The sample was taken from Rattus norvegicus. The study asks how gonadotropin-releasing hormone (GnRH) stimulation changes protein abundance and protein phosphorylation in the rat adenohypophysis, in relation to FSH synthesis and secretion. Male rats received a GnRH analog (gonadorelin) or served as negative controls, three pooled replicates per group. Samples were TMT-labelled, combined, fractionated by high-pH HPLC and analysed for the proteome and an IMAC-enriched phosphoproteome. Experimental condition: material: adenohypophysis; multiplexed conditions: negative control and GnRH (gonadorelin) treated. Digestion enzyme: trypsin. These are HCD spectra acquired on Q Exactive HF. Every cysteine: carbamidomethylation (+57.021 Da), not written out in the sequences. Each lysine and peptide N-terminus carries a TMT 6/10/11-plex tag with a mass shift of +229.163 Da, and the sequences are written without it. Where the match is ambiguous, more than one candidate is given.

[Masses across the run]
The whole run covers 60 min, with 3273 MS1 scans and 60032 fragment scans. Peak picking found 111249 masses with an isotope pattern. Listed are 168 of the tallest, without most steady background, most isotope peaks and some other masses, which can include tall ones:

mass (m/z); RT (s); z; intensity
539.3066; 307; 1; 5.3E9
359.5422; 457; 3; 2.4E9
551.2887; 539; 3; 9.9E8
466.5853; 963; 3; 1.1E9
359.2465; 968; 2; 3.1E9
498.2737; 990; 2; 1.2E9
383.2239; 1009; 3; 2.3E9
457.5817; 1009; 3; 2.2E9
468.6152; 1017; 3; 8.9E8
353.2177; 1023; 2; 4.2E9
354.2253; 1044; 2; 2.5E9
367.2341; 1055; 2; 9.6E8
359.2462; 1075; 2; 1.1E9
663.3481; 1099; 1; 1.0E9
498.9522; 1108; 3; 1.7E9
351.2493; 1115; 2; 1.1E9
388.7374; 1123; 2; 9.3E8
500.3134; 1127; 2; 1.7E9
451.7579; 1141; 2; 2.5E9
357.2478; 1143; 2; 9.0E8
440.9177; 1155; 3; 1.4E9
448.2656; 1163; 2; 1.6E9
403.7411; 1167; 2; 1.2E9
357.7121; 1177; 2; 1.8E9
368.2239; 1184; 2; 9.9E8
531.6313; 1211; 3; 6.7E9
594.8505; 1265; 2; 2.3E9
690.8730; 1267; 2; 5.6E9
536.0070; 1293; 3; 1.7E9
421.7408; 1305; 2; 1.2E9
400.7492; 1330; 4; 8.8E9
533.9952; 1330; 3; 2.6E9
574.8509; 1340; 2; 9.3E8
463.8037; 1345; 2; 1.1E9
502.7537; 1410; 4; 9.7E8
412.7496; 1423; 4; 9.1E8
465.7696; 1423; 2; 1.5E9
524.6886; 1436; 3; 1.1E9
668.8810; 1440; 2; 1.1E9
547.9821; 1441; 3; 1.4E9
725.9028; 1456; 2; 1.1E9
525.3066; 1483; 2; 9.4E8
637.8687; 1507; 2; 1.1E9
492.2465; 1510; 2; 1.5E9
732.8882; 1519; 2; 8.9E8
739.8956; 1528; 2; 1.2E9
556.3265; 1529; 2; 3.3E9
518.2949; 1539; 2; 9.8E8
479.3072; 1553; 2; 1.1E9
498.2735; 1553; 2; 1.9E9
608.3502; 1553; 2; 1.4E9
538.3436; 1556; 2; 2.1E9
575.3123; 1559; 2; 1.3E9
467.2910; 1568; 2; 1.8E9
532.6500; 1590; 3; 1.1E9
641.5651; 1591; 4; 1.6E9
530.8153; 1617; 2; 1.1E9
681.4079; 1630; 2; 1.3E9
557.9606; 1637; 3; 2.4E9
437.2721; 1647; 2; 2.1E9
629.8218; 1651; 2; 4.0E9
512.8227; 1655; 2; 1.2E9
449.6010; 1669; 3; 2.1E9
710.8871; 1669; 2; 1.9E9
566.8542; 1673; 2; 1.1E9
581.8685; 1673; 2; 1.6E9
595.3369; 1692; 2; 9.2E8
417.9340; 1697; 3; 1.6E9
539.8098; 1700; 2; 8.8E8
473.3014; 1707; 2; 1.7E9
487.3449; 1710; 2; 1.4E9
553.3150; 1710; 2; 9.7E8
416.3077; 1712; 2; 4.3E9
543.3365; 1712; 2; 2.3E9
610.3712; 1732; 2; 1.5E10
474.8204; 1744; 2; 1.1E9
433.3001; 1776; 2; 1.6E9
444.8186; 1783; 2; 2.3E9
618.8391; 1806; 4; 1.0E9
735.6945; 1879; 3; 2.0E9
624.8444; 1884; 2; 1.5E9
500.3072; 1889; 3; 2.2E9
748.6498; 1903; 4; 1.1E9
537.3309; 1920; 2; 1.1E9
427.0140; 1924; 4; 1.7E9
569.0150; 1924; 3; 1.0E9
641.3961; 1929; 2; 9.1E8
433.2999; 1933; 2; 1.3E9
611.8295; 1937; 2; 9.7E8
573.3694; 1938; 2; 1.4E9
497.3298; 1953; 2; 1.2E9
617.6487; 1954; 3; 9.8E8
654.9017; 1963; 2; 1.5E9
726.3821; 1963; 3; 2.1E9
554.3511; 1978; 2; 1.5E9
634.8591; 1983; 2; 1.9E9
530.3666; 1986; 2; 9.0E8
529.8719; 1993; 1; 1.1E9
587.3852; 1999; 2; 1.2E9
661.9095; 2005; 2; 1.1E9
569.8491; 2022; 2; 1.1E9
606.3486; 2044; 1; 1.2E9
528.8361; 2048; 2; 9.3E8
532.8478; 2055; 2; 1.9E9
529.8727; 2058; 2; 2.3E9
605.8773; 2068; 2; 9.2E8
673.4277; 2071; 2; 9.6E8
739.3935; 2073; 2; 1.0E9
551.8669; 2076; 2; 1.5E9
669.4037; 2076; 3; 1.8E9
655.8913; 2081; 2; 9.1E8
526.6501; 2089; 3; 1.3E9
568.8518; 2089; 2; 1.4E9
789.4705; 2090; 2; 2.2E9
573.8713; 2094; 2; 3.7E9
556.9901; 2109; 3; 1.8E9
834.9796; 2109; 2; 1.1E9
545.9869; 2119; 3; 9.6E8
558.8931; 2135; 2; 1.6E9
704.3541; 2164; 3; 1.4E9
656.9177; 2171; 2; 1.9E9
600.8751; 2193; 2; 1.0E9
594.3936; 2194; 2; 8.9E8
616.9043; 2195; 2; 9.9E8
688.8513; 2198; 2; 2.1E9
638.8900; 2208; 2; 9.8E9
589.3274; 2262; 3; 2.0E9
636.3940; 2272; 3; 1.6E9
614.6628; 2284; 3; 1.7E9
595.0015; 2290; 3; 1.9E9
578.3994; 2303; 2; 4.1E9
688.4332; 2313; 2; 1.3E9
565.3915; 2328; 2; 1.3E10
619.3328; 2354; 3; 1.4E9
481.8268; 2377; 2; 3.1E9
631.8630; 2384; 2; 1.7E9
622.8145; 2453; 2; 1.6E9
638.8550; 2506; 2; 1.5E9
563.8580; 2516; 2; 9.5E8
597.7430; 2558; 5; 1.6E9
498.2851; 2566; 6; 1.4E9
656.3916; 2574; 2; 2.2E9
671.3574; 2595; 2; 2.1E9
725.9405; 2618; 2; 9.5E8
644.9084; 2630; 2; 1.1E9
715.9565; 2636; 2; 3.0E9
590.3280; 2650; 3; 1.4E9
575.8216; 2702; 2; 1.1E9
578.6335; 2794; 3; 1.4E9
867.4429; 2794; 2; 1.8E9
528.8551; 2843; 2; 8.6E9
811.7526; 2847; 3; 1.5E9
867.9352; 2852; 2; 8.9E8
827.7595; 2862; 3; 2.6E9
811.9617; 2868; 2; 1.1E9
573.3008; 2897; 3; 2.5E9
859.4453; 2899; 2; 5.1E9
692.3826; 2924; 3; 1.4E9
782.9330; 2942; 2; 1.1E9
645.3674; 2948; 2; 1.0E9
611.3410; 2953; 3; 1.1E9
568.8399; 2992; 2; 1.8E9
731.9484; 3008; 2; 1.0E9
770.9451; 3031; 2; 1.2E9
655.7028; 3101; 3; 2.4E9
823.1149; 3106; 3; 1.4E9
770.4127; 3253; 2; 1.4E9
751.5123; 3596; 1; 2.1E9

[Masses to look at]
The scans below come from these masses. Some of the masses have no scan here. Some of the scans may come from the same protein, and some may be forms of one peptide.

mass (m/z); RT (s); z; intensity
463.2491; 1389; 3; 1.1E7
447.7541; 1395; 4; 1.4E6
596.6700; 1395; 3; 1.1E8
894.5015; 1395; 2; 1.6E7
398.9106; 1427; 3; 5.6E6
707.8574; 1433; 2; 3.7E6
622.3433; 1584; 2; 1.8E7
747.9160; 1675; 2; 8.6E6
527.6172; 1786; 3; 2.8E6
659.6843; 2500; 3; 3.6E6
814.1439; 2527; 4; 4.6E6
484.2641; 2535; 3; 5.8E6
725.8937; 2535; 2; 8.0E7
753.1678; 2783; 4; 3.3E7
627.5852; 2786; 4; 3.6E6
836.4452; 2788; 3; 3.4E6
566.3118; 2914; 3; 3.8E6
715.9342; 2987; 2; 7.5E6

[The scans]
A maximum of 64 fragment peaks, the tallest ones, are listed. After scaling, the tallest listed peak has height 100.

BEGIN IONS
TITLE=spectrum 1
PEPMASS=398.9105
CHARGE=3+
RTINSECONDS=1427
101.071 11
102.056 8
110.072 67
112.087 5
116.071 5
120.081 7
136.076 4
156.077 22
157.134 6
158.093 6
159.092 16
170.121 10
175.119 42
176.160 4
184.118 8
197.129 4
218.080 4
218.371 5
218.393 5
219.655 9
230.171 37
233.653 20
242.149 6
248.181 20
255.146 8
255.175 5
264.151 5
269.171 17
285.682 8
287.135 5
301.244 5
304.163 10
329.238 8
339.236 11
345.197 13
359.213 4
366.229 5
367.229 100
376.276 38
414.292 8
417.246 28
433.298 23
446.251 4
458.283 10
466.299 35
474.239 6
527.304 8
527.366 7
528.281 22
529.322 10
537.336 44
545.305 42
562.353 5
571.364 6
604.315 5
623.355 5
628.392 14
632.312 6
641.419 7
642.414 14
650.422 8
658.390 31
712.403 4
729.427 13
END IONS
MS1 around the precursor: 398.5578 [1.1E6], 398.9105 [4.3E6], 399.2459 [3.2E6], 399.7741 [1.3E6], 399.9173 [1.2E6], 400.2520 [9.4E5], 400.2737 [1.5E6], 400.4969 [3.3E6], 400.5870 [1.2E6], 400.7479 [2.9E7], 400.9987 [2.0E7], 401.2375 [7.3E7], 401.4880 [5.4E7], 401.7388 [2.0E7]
Assignments: imm(Q) at 101.071, imm(E) at 102.056, imm(H) at 110.072, imm(R-17) at 112.087, y1-17 at 158.093, y1 at 175.119, b1^2 at 184.118, intact tag at 230.171, b2^2 at 233.653, LQ internal at 242.149, y4-18^2 at 264.151, b3^2 at 269.171, y2-17 at 287.135, y2 at 304.163, a1 at 339.236, b1 at 367.229, y3 at 417.246, b2 at 466.299, y4-17 at 528.281, b3 at 537.336, y4 at 545.305, b4 at 650.422, y5 at 658.390, y6-17 at 712.403, y6 at 729.427
Best candidate: HVALQLER
Chance of being right: 99%
Also possible: none found
From: Splicing regulator ARVCF (Arvcf, B4F7F3)

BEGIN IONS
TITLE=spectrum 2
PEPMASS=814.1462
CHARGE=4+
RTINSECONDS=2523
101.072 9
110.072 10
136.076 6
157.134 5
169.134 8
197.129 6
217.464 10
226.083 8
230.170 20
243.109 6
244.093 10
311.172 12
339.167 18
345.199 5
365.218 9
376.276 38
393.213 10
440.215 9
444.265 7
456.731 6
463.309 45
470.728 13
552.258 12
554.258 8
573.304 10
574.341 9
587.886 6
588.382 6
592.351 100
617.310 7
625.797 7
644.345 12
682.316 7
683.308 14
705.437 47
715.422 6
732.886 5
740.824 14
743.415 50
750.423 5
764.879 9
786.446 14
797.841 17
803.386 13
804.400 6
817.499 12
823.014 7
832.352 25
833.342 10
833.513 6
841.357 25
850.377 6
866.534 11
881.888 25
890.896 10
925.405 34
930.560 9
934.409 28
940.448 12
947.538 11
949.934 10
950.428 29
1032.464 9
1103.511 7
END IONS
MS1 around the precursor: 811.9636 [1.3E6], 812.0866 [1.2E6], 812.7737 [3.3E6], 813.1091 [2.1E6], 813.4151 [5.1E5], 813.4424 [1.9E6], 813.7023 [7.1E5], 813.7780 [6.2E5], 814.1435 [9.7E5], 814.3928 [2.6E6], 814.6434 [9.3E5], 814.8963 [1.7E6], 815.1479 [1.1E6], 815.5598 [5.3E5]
Assignments: imm(Q) at 101.072, imm(H) at 110.072, imm(Y) at 136.076, PV-28 internal at 169.134, PV internal at 197.129, NE-18 internal at 226.083, intact tag at 230.170, NQ internal at 243.109, NE internal at 244.093, PVN internal at 311.172, b1 at 345.199, y1 at 376.276, PVNE internal at 440.215, y2 at 463.309, b6^2 at 470.728, b7^2 at 552.258, PVNEN internal at 554.258, y3-18 at 574.341, y3 at 592.351, b4 at 617.310, b8^2 at 625.797, PVNENQ internal at 682.316, b9^2 at 683.308, y4 at 705.437, b10^2 at 740.824, b11^2 at 797.841, b5 at 803.386, b12-18^2 at 832.352, b12^2 at 841.357, b13-18^2 at 881.888, b13^2 at 890.896, b14-18^2 at 925.405, b14^2 at 934.409, b6 at 940.448, y6 at 947.538, b16^2 at 1032.464, b7 at 1103.511
Best candidate: DSGQWHYFDDNSVSPVNENQIESK
Chance of being right: 99%
Also possible: none found
From: Ubiquitin carboxyl-terminal hydrolase 11 (Usp11, Q5D006)

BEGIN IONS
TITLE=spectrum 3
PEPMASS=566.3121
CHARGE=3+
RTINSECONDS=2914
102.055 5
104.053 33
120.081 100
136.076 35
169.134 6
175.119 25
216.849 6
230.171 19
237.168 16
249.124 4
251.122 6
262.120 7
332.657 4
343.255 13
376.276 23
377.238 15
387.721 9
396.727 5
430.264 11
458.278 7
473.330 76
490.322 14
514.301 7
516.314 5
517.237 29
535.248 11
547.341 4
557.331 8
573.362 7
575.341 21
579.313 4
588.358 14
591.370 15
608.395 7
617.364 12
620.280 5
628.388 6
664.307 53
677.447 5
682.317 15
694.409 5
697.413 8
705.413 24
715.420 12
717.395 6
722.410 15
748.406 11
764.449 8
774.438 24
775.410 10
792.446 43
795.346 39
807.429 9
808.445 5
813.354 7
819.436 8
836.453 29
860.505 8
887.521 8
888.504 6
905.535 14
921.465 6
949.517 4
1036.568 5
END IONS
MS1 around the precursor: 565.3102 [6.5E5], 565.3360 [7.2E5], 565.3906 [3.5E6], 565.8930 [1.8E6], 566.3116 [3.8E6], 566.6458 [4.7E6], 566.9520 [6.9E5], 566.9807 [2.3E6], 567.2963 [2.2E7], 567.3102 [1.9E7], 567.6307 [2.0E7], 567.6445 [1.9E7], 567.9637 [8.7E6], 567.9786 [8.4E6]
Assignments: imm(E) at 102.055, imm(M) at 104.053, imm(Y) at 136.076, y1 at 175.119, intact tag at 230.171, b2 at 458.278, y4 at 516.314, y5 at 617.364, b4 at 628.388, b5-18 at 697.413, b5 at 715.420, y6 at 748.406, y7 at 819.436, b7 at 949.517
Best candidate: DLIGSYAMTELVR
Chance of being right: 95%
Also possible: none found
From: Splicing regulator ARVCF (Arvcf, B4F7F3)

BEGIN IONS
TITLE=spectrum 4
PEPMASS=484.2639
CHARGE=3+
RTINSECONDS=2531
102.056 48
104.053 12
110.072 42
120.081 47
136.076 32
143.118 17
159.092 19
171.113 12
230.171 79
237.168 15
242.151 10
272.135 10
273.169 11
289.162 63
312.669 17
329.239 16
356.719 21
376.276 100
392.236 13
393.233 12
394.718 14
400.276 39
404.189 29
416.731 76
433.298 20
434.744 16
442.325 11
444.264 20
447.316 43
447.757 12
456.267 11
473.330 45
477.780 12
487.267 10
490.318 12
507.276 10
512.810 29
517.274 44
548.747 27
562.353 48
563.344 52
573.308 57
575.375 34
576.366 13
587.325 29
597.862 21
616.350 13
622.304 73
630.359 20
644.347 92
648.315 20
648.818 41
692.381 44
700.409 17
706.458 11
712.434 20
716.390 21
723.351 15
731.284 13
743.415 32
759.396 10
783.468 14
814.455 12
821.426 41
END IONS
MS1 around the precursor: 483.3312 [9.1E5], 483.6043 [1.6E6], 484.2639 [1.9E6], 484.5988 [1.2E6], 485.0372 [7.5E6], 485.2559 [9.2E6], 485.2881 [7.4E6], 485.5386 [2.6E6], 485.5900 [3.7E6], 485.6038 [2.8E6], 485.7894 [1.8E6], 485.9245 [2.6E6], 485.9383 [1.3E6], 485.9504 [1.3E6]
Assignments: imm(E) at 102.056, imm(Y) at 136.076, intact tag at 230.171, y2-17 at 272.135, y2 at 289.162, b1 at 329.239, b2 at 400.276, y3 at 404.189, y4 at 517.274, b3 at 563.344, y5 at 630.359, b4 at 692.381, y6 at 759.396, b5 at 821.426
Best candidate: VAYEELLDNR
Chance of being right: 99%
Also possible: none found
From: Seizure 6-like protein 2 (Sez6l2, A6I9J3)
Another precursor seems to contribute: VDEAVAVLQAHQAK [z=4] - y1 at 376.276, b2 at 444.264, y2 at 447.316, b3 at 573.308, y3 at 575.375, b4 at 644.347, y4 at 712.434, b5 at 743.415, y5 at 783.468, b6 at 814.455

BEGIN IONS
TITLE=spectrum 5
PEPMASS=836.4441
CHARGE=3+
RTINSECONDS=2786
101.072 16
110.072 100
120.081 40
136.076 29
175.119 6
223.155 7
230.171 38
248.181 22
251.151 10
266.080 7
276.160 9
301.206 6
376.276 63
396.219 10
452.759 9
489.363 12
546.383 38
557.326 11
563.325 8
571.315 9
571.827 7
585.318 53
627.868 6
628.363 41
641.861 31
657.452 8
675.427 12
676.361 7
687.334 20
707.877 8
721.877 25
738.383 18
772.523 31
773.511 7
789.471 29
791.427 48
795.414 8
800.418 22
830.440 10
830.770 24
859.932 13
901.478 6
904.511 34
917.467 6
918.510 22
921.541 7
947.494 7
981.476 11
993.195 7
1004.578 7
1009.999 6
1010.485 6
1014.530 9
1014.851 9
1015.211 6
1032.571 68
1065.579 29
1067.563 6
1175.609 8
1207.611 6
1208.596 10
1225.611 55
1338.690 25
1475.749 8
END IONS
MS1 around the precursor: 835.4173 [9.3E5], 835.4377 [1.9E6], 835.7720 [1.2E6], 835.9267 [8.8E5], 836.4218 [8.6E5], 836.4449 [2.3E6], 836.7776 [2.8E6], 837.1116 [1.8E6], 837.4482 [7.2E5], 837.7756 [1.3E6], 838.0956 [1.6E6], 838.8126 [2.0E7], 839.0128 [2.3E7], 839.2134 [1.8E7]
Assignments: imm(Q) at 101.072, imm(H) at 110.072, imm(F) at 120.081, imm(Y) at 136.076, HL-28 internal at 223.155, intact tag at 230.171, HL internal at 251.151, b1 at 301.206, y1 at 376.276, y2 at 489.363, y3 at 546.383, b4 at 557.326, b9^2 at 585.318, b5 at 628.363, b10^2 at 641.861, y4 at 675.427, b11^2 at 721.877, y10^2 at 738.383, y5 at 789.471, b6 at 791.427, b12^2 at 795.414, p-18^3 at 830.440, p-17^3 at 830.770, b13^2 at 859.932, y6-17 at 901.478, b7 at 904.511, y6 at 918.510, b15^2 at 981.476, a8 at 1004.578, b8 at 1032.571, y7 at 1065.579, y8-18 at 1207.611, y8-17 at 1208.596, y8 at 1225.611, y9 at 1338.690, y10 at 1475.749
Best candidate: ANAAAYLQHLCFENEGIK
Chance of being right: 99%
Also possible: none found
From: Splicing regulator ARVCF (Arvcf, B4F7F3)

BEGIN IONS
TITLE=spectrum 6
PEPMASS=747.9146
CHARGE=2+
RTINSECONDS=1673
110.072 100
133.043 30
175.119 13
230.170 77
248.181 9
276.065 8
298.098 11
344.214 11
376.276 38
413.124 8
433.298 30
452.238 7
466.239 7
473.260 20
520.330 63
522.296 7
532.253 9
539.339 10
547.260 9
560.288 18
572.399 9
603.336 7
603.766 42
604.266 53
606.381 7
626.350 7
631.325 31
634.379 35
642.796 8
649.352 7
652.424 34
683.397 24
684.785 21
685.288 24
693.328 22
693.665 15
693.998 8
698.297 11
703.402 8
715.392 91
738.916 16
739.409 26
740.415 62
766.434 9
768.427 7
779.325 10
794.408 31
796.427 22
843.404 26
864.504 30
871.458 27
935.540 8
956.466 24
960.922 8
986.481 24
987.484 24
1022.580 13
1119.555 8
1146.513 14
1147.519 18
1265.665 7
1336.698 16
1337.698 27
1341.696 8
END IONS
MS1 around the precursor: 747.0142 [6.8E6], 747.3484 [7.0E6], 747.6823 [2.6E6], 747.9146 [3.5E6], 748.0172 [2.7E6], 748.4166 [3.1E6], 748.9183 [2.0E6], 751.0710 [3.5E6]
Assignments: intact tag at 230.170, b1 at 344.214, y1 at 376.276, b2 at 473.260, y2 at 539.339, b3 at 560.288, b4 at 631.325, y3 at 652.424, p-18^2 at 738.916, p-17^2 at 739.409, b6 at 843.404, y5 at 864.504, y6 at 935.540, y7 at 1022.580, b8 at 1119.555
Best candidate: NESAPDLYK
Chance of being right: 99%
Also possible: none found
From: Ubiquitin carboxyl-terminal hydrolase 11 (Usp11, Q5D006)

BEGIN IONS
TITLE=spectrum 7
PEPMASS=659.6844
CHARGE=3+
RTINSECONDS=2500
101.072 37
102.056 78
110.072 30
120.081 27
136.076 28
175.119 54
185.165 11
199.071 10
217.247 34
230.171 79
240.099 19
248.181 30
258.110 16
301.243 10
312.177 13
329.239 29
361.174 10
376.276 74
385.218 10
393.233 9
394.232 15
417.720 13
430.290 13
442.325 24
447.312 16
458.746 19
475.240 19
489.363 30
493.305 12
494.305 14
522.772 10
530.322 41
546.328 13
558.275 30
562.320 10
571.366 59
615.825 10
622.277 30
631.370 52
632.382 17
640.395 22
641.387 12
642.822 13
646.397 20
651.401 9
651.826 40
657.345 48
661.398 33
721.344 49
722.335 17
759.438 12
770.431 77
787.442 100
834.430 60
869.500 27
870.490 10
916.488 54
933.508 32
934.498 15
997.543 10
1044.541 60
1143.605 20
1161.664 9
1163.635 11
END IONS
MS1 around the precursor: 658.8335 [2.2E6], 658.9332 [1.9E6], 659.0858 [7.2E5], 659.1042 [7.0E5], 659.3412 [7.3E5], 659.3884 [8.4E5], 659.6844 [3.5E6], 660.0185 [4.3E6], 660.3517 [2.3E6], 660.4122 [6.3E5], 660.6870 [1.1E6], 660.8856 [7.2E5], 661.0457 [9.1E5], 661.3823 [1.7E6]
Assignments: imm(Q) at 101.072, imm(E) at 102.056, imm(H) at 110.072, imm(Y) at 136.076, y1 at 175.119, intact tag at 230.171, EQ-18 internal at 240.099, EQ internal at 258.110, a1 at 301.243, y2 at 312.177, b1 at 329.239, y5^2 at 361.174, y6^2 at 417.720, b2 at 442.325, y7-17^2 at 458.746, y3 at 475.240, y8-17^2 at 522.772, y4-64 at 558.275, b3 at 571.366, y4 at 622.277, b4-18 at 640.395, y5-64 at 657.345, y5 at 721.344, y6-64 at 770.431, b5 at 787.442, y6 at 834.430, y7-64 at 869.500, b6 at 916.488, y7 at 933.508, b7 at 1044.541, b8 at 1143.605
Best candidate: VLESEEQVLVM[Oxidation]YHR
Chance of being right: 99%
Also possible: none found
From: Cullin 2 (Cul2, D4A0H4)

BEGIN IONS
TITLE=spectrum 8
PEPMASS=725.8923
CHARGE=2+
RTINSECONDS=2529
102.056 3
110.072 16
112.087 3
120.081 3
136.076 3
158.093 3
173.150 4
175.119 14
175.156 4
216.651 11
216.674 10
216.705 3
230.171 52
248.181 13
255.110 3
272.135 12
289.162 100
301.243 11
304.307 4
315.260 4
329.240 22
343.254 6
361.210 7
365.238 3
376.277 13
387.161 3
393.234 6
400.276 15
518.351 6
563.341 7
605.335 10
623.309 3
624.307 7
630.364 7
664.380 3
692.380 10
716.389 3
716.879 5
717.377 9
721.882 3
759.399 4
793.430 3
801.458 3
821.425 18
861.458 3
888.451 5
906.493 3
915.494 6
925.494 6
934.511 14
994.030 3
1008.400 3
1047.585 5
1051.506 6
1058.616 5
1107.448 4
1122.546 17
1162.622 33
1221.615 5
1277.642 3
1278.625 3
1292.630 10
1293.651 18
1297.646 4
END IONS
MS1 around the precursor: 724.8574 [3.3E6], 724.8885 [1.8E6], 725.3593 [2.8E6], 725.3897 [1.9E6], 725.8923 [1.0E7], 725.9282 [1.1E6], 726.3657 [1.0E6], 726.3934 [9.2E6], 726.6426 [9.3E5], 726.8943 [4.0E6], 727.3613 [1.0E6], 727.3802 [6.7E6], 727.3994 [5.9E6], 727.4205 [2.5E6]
The same neutral mass as scan 4, in a different charge state and at about the same time. The peaks in common include scan 4's b1, b2, b3, b4, b5, y2, y5 and y6.
Assignments: imm(E) at 102.056, imm(R-17) at 112.087, imm(Y) at 136.076, y1-17 at 158.093, y1 at 175.119, intact tag at 230.171, y2-17 at 272.135, y2 at 289.162, a1 at 301.243, b1 at 329.240, y3-17 at 387.161, b2 at 400.276, b3 at 563.341, y5 at 630.364, b4 at 692.380, p-18^2 at 716.879, p-17^2 at 717.377, y6 at 759.399, a5 at 793.430, b5 at 821.425, y7 at 888.451, b6 at 934.511, b7 at 1047.585, y8 at 1051.506, y9 at 1122.546, b8 at 1162.622
Best candidate: VAYEELLDNR
Chance of being right: 99%
Also possible: none found
From: Seizure 6-like protein 2 (Sez6l2, A6I9J3)

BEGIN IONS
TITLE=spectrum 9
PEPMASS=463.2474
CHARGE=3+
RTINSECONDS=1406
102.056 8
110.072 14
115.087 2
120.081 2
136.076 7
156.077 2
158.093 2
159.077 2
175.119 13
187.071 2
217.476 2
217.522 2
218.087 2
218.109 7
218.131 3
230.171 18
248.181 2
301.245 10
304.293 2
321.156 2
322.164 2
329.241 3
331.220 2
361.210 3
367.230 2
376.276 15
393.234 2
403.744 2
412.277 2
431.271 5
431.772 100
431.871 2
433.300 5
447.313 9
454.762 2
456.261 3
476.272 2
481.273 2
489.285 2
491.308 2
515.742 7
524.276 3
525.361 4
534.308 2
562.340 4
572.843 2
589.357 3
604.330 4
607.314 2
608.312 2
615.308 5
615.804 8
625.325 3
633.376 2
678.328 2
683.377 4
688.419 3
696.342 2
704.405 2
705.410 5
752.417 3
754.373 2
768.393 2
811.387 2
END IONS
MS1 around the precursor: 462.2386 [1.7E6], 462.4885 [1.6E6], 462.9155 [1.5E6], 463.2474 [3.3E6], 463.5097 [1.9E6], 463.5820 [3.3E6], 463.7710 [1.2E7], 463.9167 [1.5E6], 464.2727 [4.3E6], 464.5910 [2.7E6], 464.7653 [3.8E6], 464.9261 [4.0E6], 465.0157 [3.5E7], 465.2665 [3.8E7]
Assignments: imm(E) at 102.056, imm(Y) at 136.076, intact tag at 230.171, b1 at 361.210, y1 at 376.276, y2 at 447.313, b2 at 524.276, b3-18 at 607.314, b3-18+i at 608.312, b3 at 625.325, y4 at 633.376, b4 at 754.373, b5 at 811.387
Best candidate: MYTEGEAK as its M+1 isotope
Chance of being right: 85%
Also possible: none found
From: Acylphosphatase-2 (Acyp2, P35745)

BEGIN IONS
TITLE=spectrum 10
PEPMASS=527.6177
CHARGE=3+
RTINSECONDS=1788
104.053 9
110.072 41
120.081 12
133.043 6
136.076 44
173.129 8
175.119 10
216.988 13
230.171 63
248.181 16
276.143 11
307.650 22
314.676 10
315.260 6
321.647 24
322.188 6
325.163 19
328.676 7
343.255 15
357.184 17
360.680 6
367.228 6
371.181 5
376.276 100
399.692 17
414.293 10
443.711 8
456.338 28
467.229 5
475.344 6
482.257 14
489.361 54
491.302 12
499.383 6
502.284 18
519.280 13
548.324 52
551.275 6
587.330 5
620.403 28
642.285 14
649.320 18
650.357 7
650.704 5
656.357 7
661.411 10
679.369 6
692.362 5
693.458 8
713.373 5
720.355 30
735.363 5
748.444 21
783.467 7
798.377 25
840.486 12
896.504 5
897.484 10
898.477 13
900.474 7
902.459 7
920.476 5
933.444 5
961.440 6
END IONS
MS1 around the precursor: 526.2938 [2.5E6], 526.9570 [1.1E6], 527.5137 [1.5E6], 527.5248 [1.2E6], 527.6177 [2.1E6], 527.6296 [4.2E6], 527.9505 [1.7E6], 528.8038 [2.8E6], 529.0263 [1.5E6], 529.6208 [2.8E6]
Assignments: imm(M) at 104.053, imm(H) at 110.072, imm(C(cam)) at 133.043, imm(Y) at 136.076, intact tag at 230.171, b3^2 at 321.647, b1 at 367.228, b4^2 at 371.181, y1 at 376.276, b5^2 at 399.692, b2 at 482.257, y2 at 489.361, y3 at 620.403, b3 at 642.285, y4 at 783.467, b5 at 798.377, y5 at 840.486, a6 at 933.444, b6 at 961.440
Best candidate: HDCVGYMLK
Chance of being right: 99%
Also possible: none found
From: Ubiquitin carboxyl-terminal hydrolase 11 (Usp11, Q5D006)
Another precursor seems to contribute: SQGM[Oxidation]ALSLGDK [z=3] - y2 at 491.302, b3 at 502.284, y3 at 548.324, b4 at 649.320, y4 at 661.411, b5 at 720.355, y5 at 748.444, b7 at 920.476

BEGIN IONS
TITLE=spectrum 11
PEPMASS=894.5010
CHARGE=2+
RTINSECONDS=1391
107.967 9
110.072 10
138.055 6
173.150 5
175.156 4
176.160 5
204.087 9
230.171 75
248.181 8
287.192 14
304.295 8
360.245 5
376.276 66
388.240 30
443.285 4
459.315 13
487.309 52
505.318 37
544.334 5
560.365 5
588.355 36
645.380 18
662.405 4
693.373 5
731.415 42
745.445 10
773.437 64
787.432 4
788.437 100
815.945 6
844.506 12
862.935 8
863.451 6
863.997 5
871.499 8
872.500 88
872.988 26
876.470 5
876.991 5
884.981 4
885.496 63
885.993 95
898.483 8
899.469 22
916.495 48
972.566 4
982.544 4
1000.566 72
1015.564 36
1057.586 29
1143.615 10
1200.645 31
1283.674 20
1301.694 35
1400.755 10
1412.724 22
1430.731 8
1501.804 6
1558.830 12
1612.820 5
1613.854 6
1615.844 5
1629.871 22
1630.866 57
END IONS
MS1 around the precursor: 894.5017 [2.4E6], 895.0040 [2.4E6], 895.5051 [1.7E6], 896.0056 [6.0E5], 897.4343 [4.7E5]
Assignments: intact tag at 230.171, b1 at 287.192, a2 at 360.245, y1 at 376.276, b2 at 388.240, a3 at 459.315, b3 at 487.309, y2 at 505.318, a4 at 560.365, b4 at 588.355, b5 at 645.380, y4 at 731.415, a6 at 745.445, b6 at 773.437, y5 at 788.437, a7 at 844.506, b7 at 872.500, p-18^2 at 885.496, p-17^2 at 885.993, y6-18 at 898.483, y6-17 at 899.469, y6 at 916.495, a8 at 972.566, b8-18 at 982.544, b8 at 1000.566, y7 at 1015.564, b9 at 1057.586, y8 at 1143.615, y9 at 1200.645, b11 at 1283.674, y10 at 1301.694, y11 at 1400.755, b12 at 1412.724, y12 at 1501.804
Best candidate: GTVTGQVQGPEEK
Chance of being right: 99%
Also possible: none found
From: Acylphosphatase-2 (Acyp2, P35745)

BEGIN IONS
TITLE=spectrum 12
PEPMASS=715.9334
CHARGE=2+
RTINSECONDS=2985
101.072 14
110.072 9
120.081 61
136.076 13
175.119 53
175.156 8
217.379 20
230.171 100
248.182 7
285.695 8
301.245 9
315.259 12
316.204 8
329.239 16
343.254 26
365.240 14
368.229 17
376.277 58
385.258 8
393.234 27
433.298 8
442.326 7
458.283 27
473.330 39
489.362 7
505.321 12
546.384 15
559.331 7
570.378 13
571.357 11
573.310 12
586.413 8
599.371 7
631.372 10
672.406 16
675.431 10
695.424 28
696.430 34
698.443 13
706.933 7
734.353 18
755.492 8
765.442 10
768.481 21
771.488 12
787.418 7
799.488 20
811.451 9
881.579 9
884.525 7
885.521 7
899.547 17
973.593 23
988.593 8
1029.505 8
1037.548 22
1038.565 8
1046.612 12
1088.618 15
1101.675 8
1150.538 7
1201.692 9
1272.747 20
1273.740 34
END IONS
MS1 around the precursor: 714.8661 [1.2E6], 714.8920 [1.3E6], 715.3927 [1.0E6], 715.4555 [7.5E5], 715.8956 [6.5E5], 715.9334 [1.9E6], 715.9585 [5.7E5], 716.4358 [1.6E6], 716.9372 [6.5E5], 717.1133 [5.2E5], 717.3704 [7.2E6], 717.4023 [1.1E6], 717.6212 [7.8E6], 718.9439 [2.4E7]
Assignments: imm(Q) at 101.072, imm(F) at 120.081, y1 at 175.119, intact tag at 230.171, a1 at 315.259, b1 at 343.254, y3-17 at 368.229, y3 at 385.258, b2 at 458.283, b3 at 559.331, b4 at 672.406, p-18^2 at 706.933, b5 at 771.488, b6 at 899.547, y8 at 973.593, b7 at 1046.612, y9 at 1088.618
Best candidate: LDTLVQFPIR
Chance of being right: 99%
Also possible: none found
From: Ubiquitin carboxyl-terminal hydrolase 11 (Usp11, Q5D006)

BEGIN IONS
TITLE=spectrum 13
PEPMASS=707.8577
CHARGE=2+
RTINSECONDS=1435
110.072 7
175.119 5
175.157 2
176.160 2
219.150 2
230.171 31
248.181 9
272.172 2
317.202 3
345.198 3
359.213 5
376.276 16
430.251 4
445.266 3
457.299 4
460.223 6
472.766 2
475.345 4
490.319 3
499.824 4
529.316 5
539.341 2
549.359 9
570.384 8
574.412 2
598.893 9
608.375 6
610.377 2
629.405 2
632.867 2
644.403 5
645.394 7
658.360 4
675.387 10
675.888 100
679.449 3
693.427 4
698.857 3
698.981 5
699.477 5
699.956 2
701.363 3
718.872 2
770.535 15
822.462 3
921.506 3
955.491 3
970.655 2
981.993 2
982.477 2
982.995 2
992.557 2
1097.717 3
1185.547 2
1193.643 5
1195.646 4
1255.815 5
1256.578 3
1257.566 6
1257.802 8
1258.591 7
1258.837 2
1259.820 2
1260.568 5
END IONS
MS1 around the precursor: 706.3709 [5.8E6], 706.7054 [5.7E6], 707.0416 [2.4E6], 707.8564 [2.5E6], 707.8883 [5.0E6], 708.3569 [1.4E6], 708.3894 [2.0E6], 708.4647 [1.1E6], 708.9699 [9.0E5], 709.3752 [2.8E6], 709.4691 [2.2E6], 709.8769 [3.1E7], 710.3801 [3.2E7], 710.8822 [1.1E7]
Assignments: intact tag at 230.171, a1 at 317.202, b1 at 345.198, y1 at 376.276, b2 at 460.223, y3 at 490.319, p-18^2 at 698.857, y7 at 955.491
Best candidate: DDASCFGGK
Chance of being right: 90%
Also possible: none found
From: Splicing regulator ARVCF (Arvcf, B4F7F3)

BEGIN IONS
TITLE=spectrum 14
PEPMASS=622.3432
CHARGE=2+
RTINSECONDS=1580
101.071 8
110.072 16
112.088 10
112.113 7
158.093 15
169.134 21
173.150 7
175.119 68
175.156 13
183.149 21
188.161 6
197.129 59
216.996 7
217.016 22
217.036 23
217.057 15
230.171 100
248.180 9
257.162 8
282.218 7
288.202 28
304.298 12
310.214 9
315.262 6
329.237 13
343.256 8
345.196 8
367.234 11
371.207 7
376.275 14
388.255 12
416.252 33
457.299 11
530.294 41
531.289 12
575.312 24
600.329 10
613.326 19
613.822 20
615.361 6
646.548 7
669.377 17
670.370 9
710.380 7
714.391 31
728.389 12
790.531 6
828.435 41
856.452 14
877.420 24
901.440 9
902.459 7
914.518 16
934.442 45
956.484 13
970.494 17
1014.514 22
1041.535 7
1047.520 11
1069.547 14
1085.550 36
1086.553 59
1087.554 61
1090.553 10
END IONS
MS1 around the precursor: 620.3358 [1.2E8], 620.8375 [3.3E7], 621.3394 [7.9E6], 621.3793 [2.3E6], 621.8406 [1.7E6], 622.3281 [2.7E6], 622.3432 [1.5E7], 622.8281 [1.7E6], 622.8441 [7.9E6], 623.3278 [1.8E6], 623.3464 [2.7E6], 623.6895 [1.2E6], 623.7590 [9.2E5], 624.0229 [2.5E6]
Assignments: imm(Q) at 101.071, imm(R-17) at 112.088, y1-17 at 158.093, y1 at 175.119, intact tag at 230.171, y2-17 at 257.162, y3-17 at 371.207, a1 at 388.255, b1 at 416.252, b2 at 530.294, p-17^2 at 613.822, b4-18 at 710.380, y6 at 714.391, b4 at 728.389, y7 at 828.435, b5 at 856.452, b6 at 970.494
Best candidate: WNPTQNVR
Chance of being right: 85%
Also possible: none found
From: E2 ubiquitin-conjugating enzyme (Ube2r2, B2RZ96)

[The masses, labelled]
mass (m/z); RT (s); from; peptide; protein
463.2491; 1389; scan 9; MYTEGEAK as its M+1 isotope; Acyp2
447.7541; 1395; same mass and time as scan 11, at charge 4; GTVTGQVQGPEEK; Acyp2
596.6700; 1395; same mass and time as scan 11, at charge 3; GTVTGQVQGPEEK; Acyp2
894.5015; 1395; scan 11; GTVTGQVQGPEEK; Acyp2
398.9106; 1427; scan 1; HVALQLER; Arvcf
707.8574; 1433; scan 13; DDASCFGGK; Arvcf
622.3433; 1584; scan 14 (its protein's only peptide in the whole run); WNPTQNVR; Ube2r2 (rests on one peptide)
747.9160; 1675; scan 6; NESAPDLYK; Usp11
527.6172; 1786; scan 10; HDCVGYMLK; Usp11
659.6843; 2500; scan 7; VLESEEQVLVM[Oxidation]YHR; Cul2
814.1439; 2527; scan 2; DSGQWHYFDDNSVSPVNENQIESK; Usp11
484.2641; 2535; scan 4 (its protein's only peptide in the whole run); VAYEELLDNR; Sez6l2 (rests on one peptide)
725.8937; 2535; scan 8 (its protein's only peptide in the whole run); VAYEELLDNR; Sez6l2 (rests on one peptide)
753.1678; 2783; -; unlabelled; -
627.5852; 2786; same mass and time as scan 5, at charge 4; ANAAAYLQHLCFENEGIK; Arvcf
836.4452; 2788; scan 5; ANAAAYLQHLCFENEGIK; Arvcf
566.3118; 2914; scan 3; DLIGSYAMTELVR; Arvcf
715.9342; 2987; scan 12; LDTLVQFPIR; Usp11

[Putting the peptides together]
- Scans 1, 3, 5 and 13: 4 peptides of Splicing regulator ARVCF (Arvcf, B4F7F3). These scans cover residues 36-43, 377-394, 613-621 and 739-751 of its 973 residues.
- Scans 2, 6, 10 and 12: 4 peptides of Ubiquitin carboxyl-terminal hydrolase 11 (Usp11, Q5D006). These scans cover residues 726-734, 800-809, 822-830 and 856-879 of its 921 residues.
- Scans 9 and 11: 2 peptides of Acylphosphatase-2 (Acyp2, P35745). These scans cover residues 23-30 and 44-56 of its 97 residues.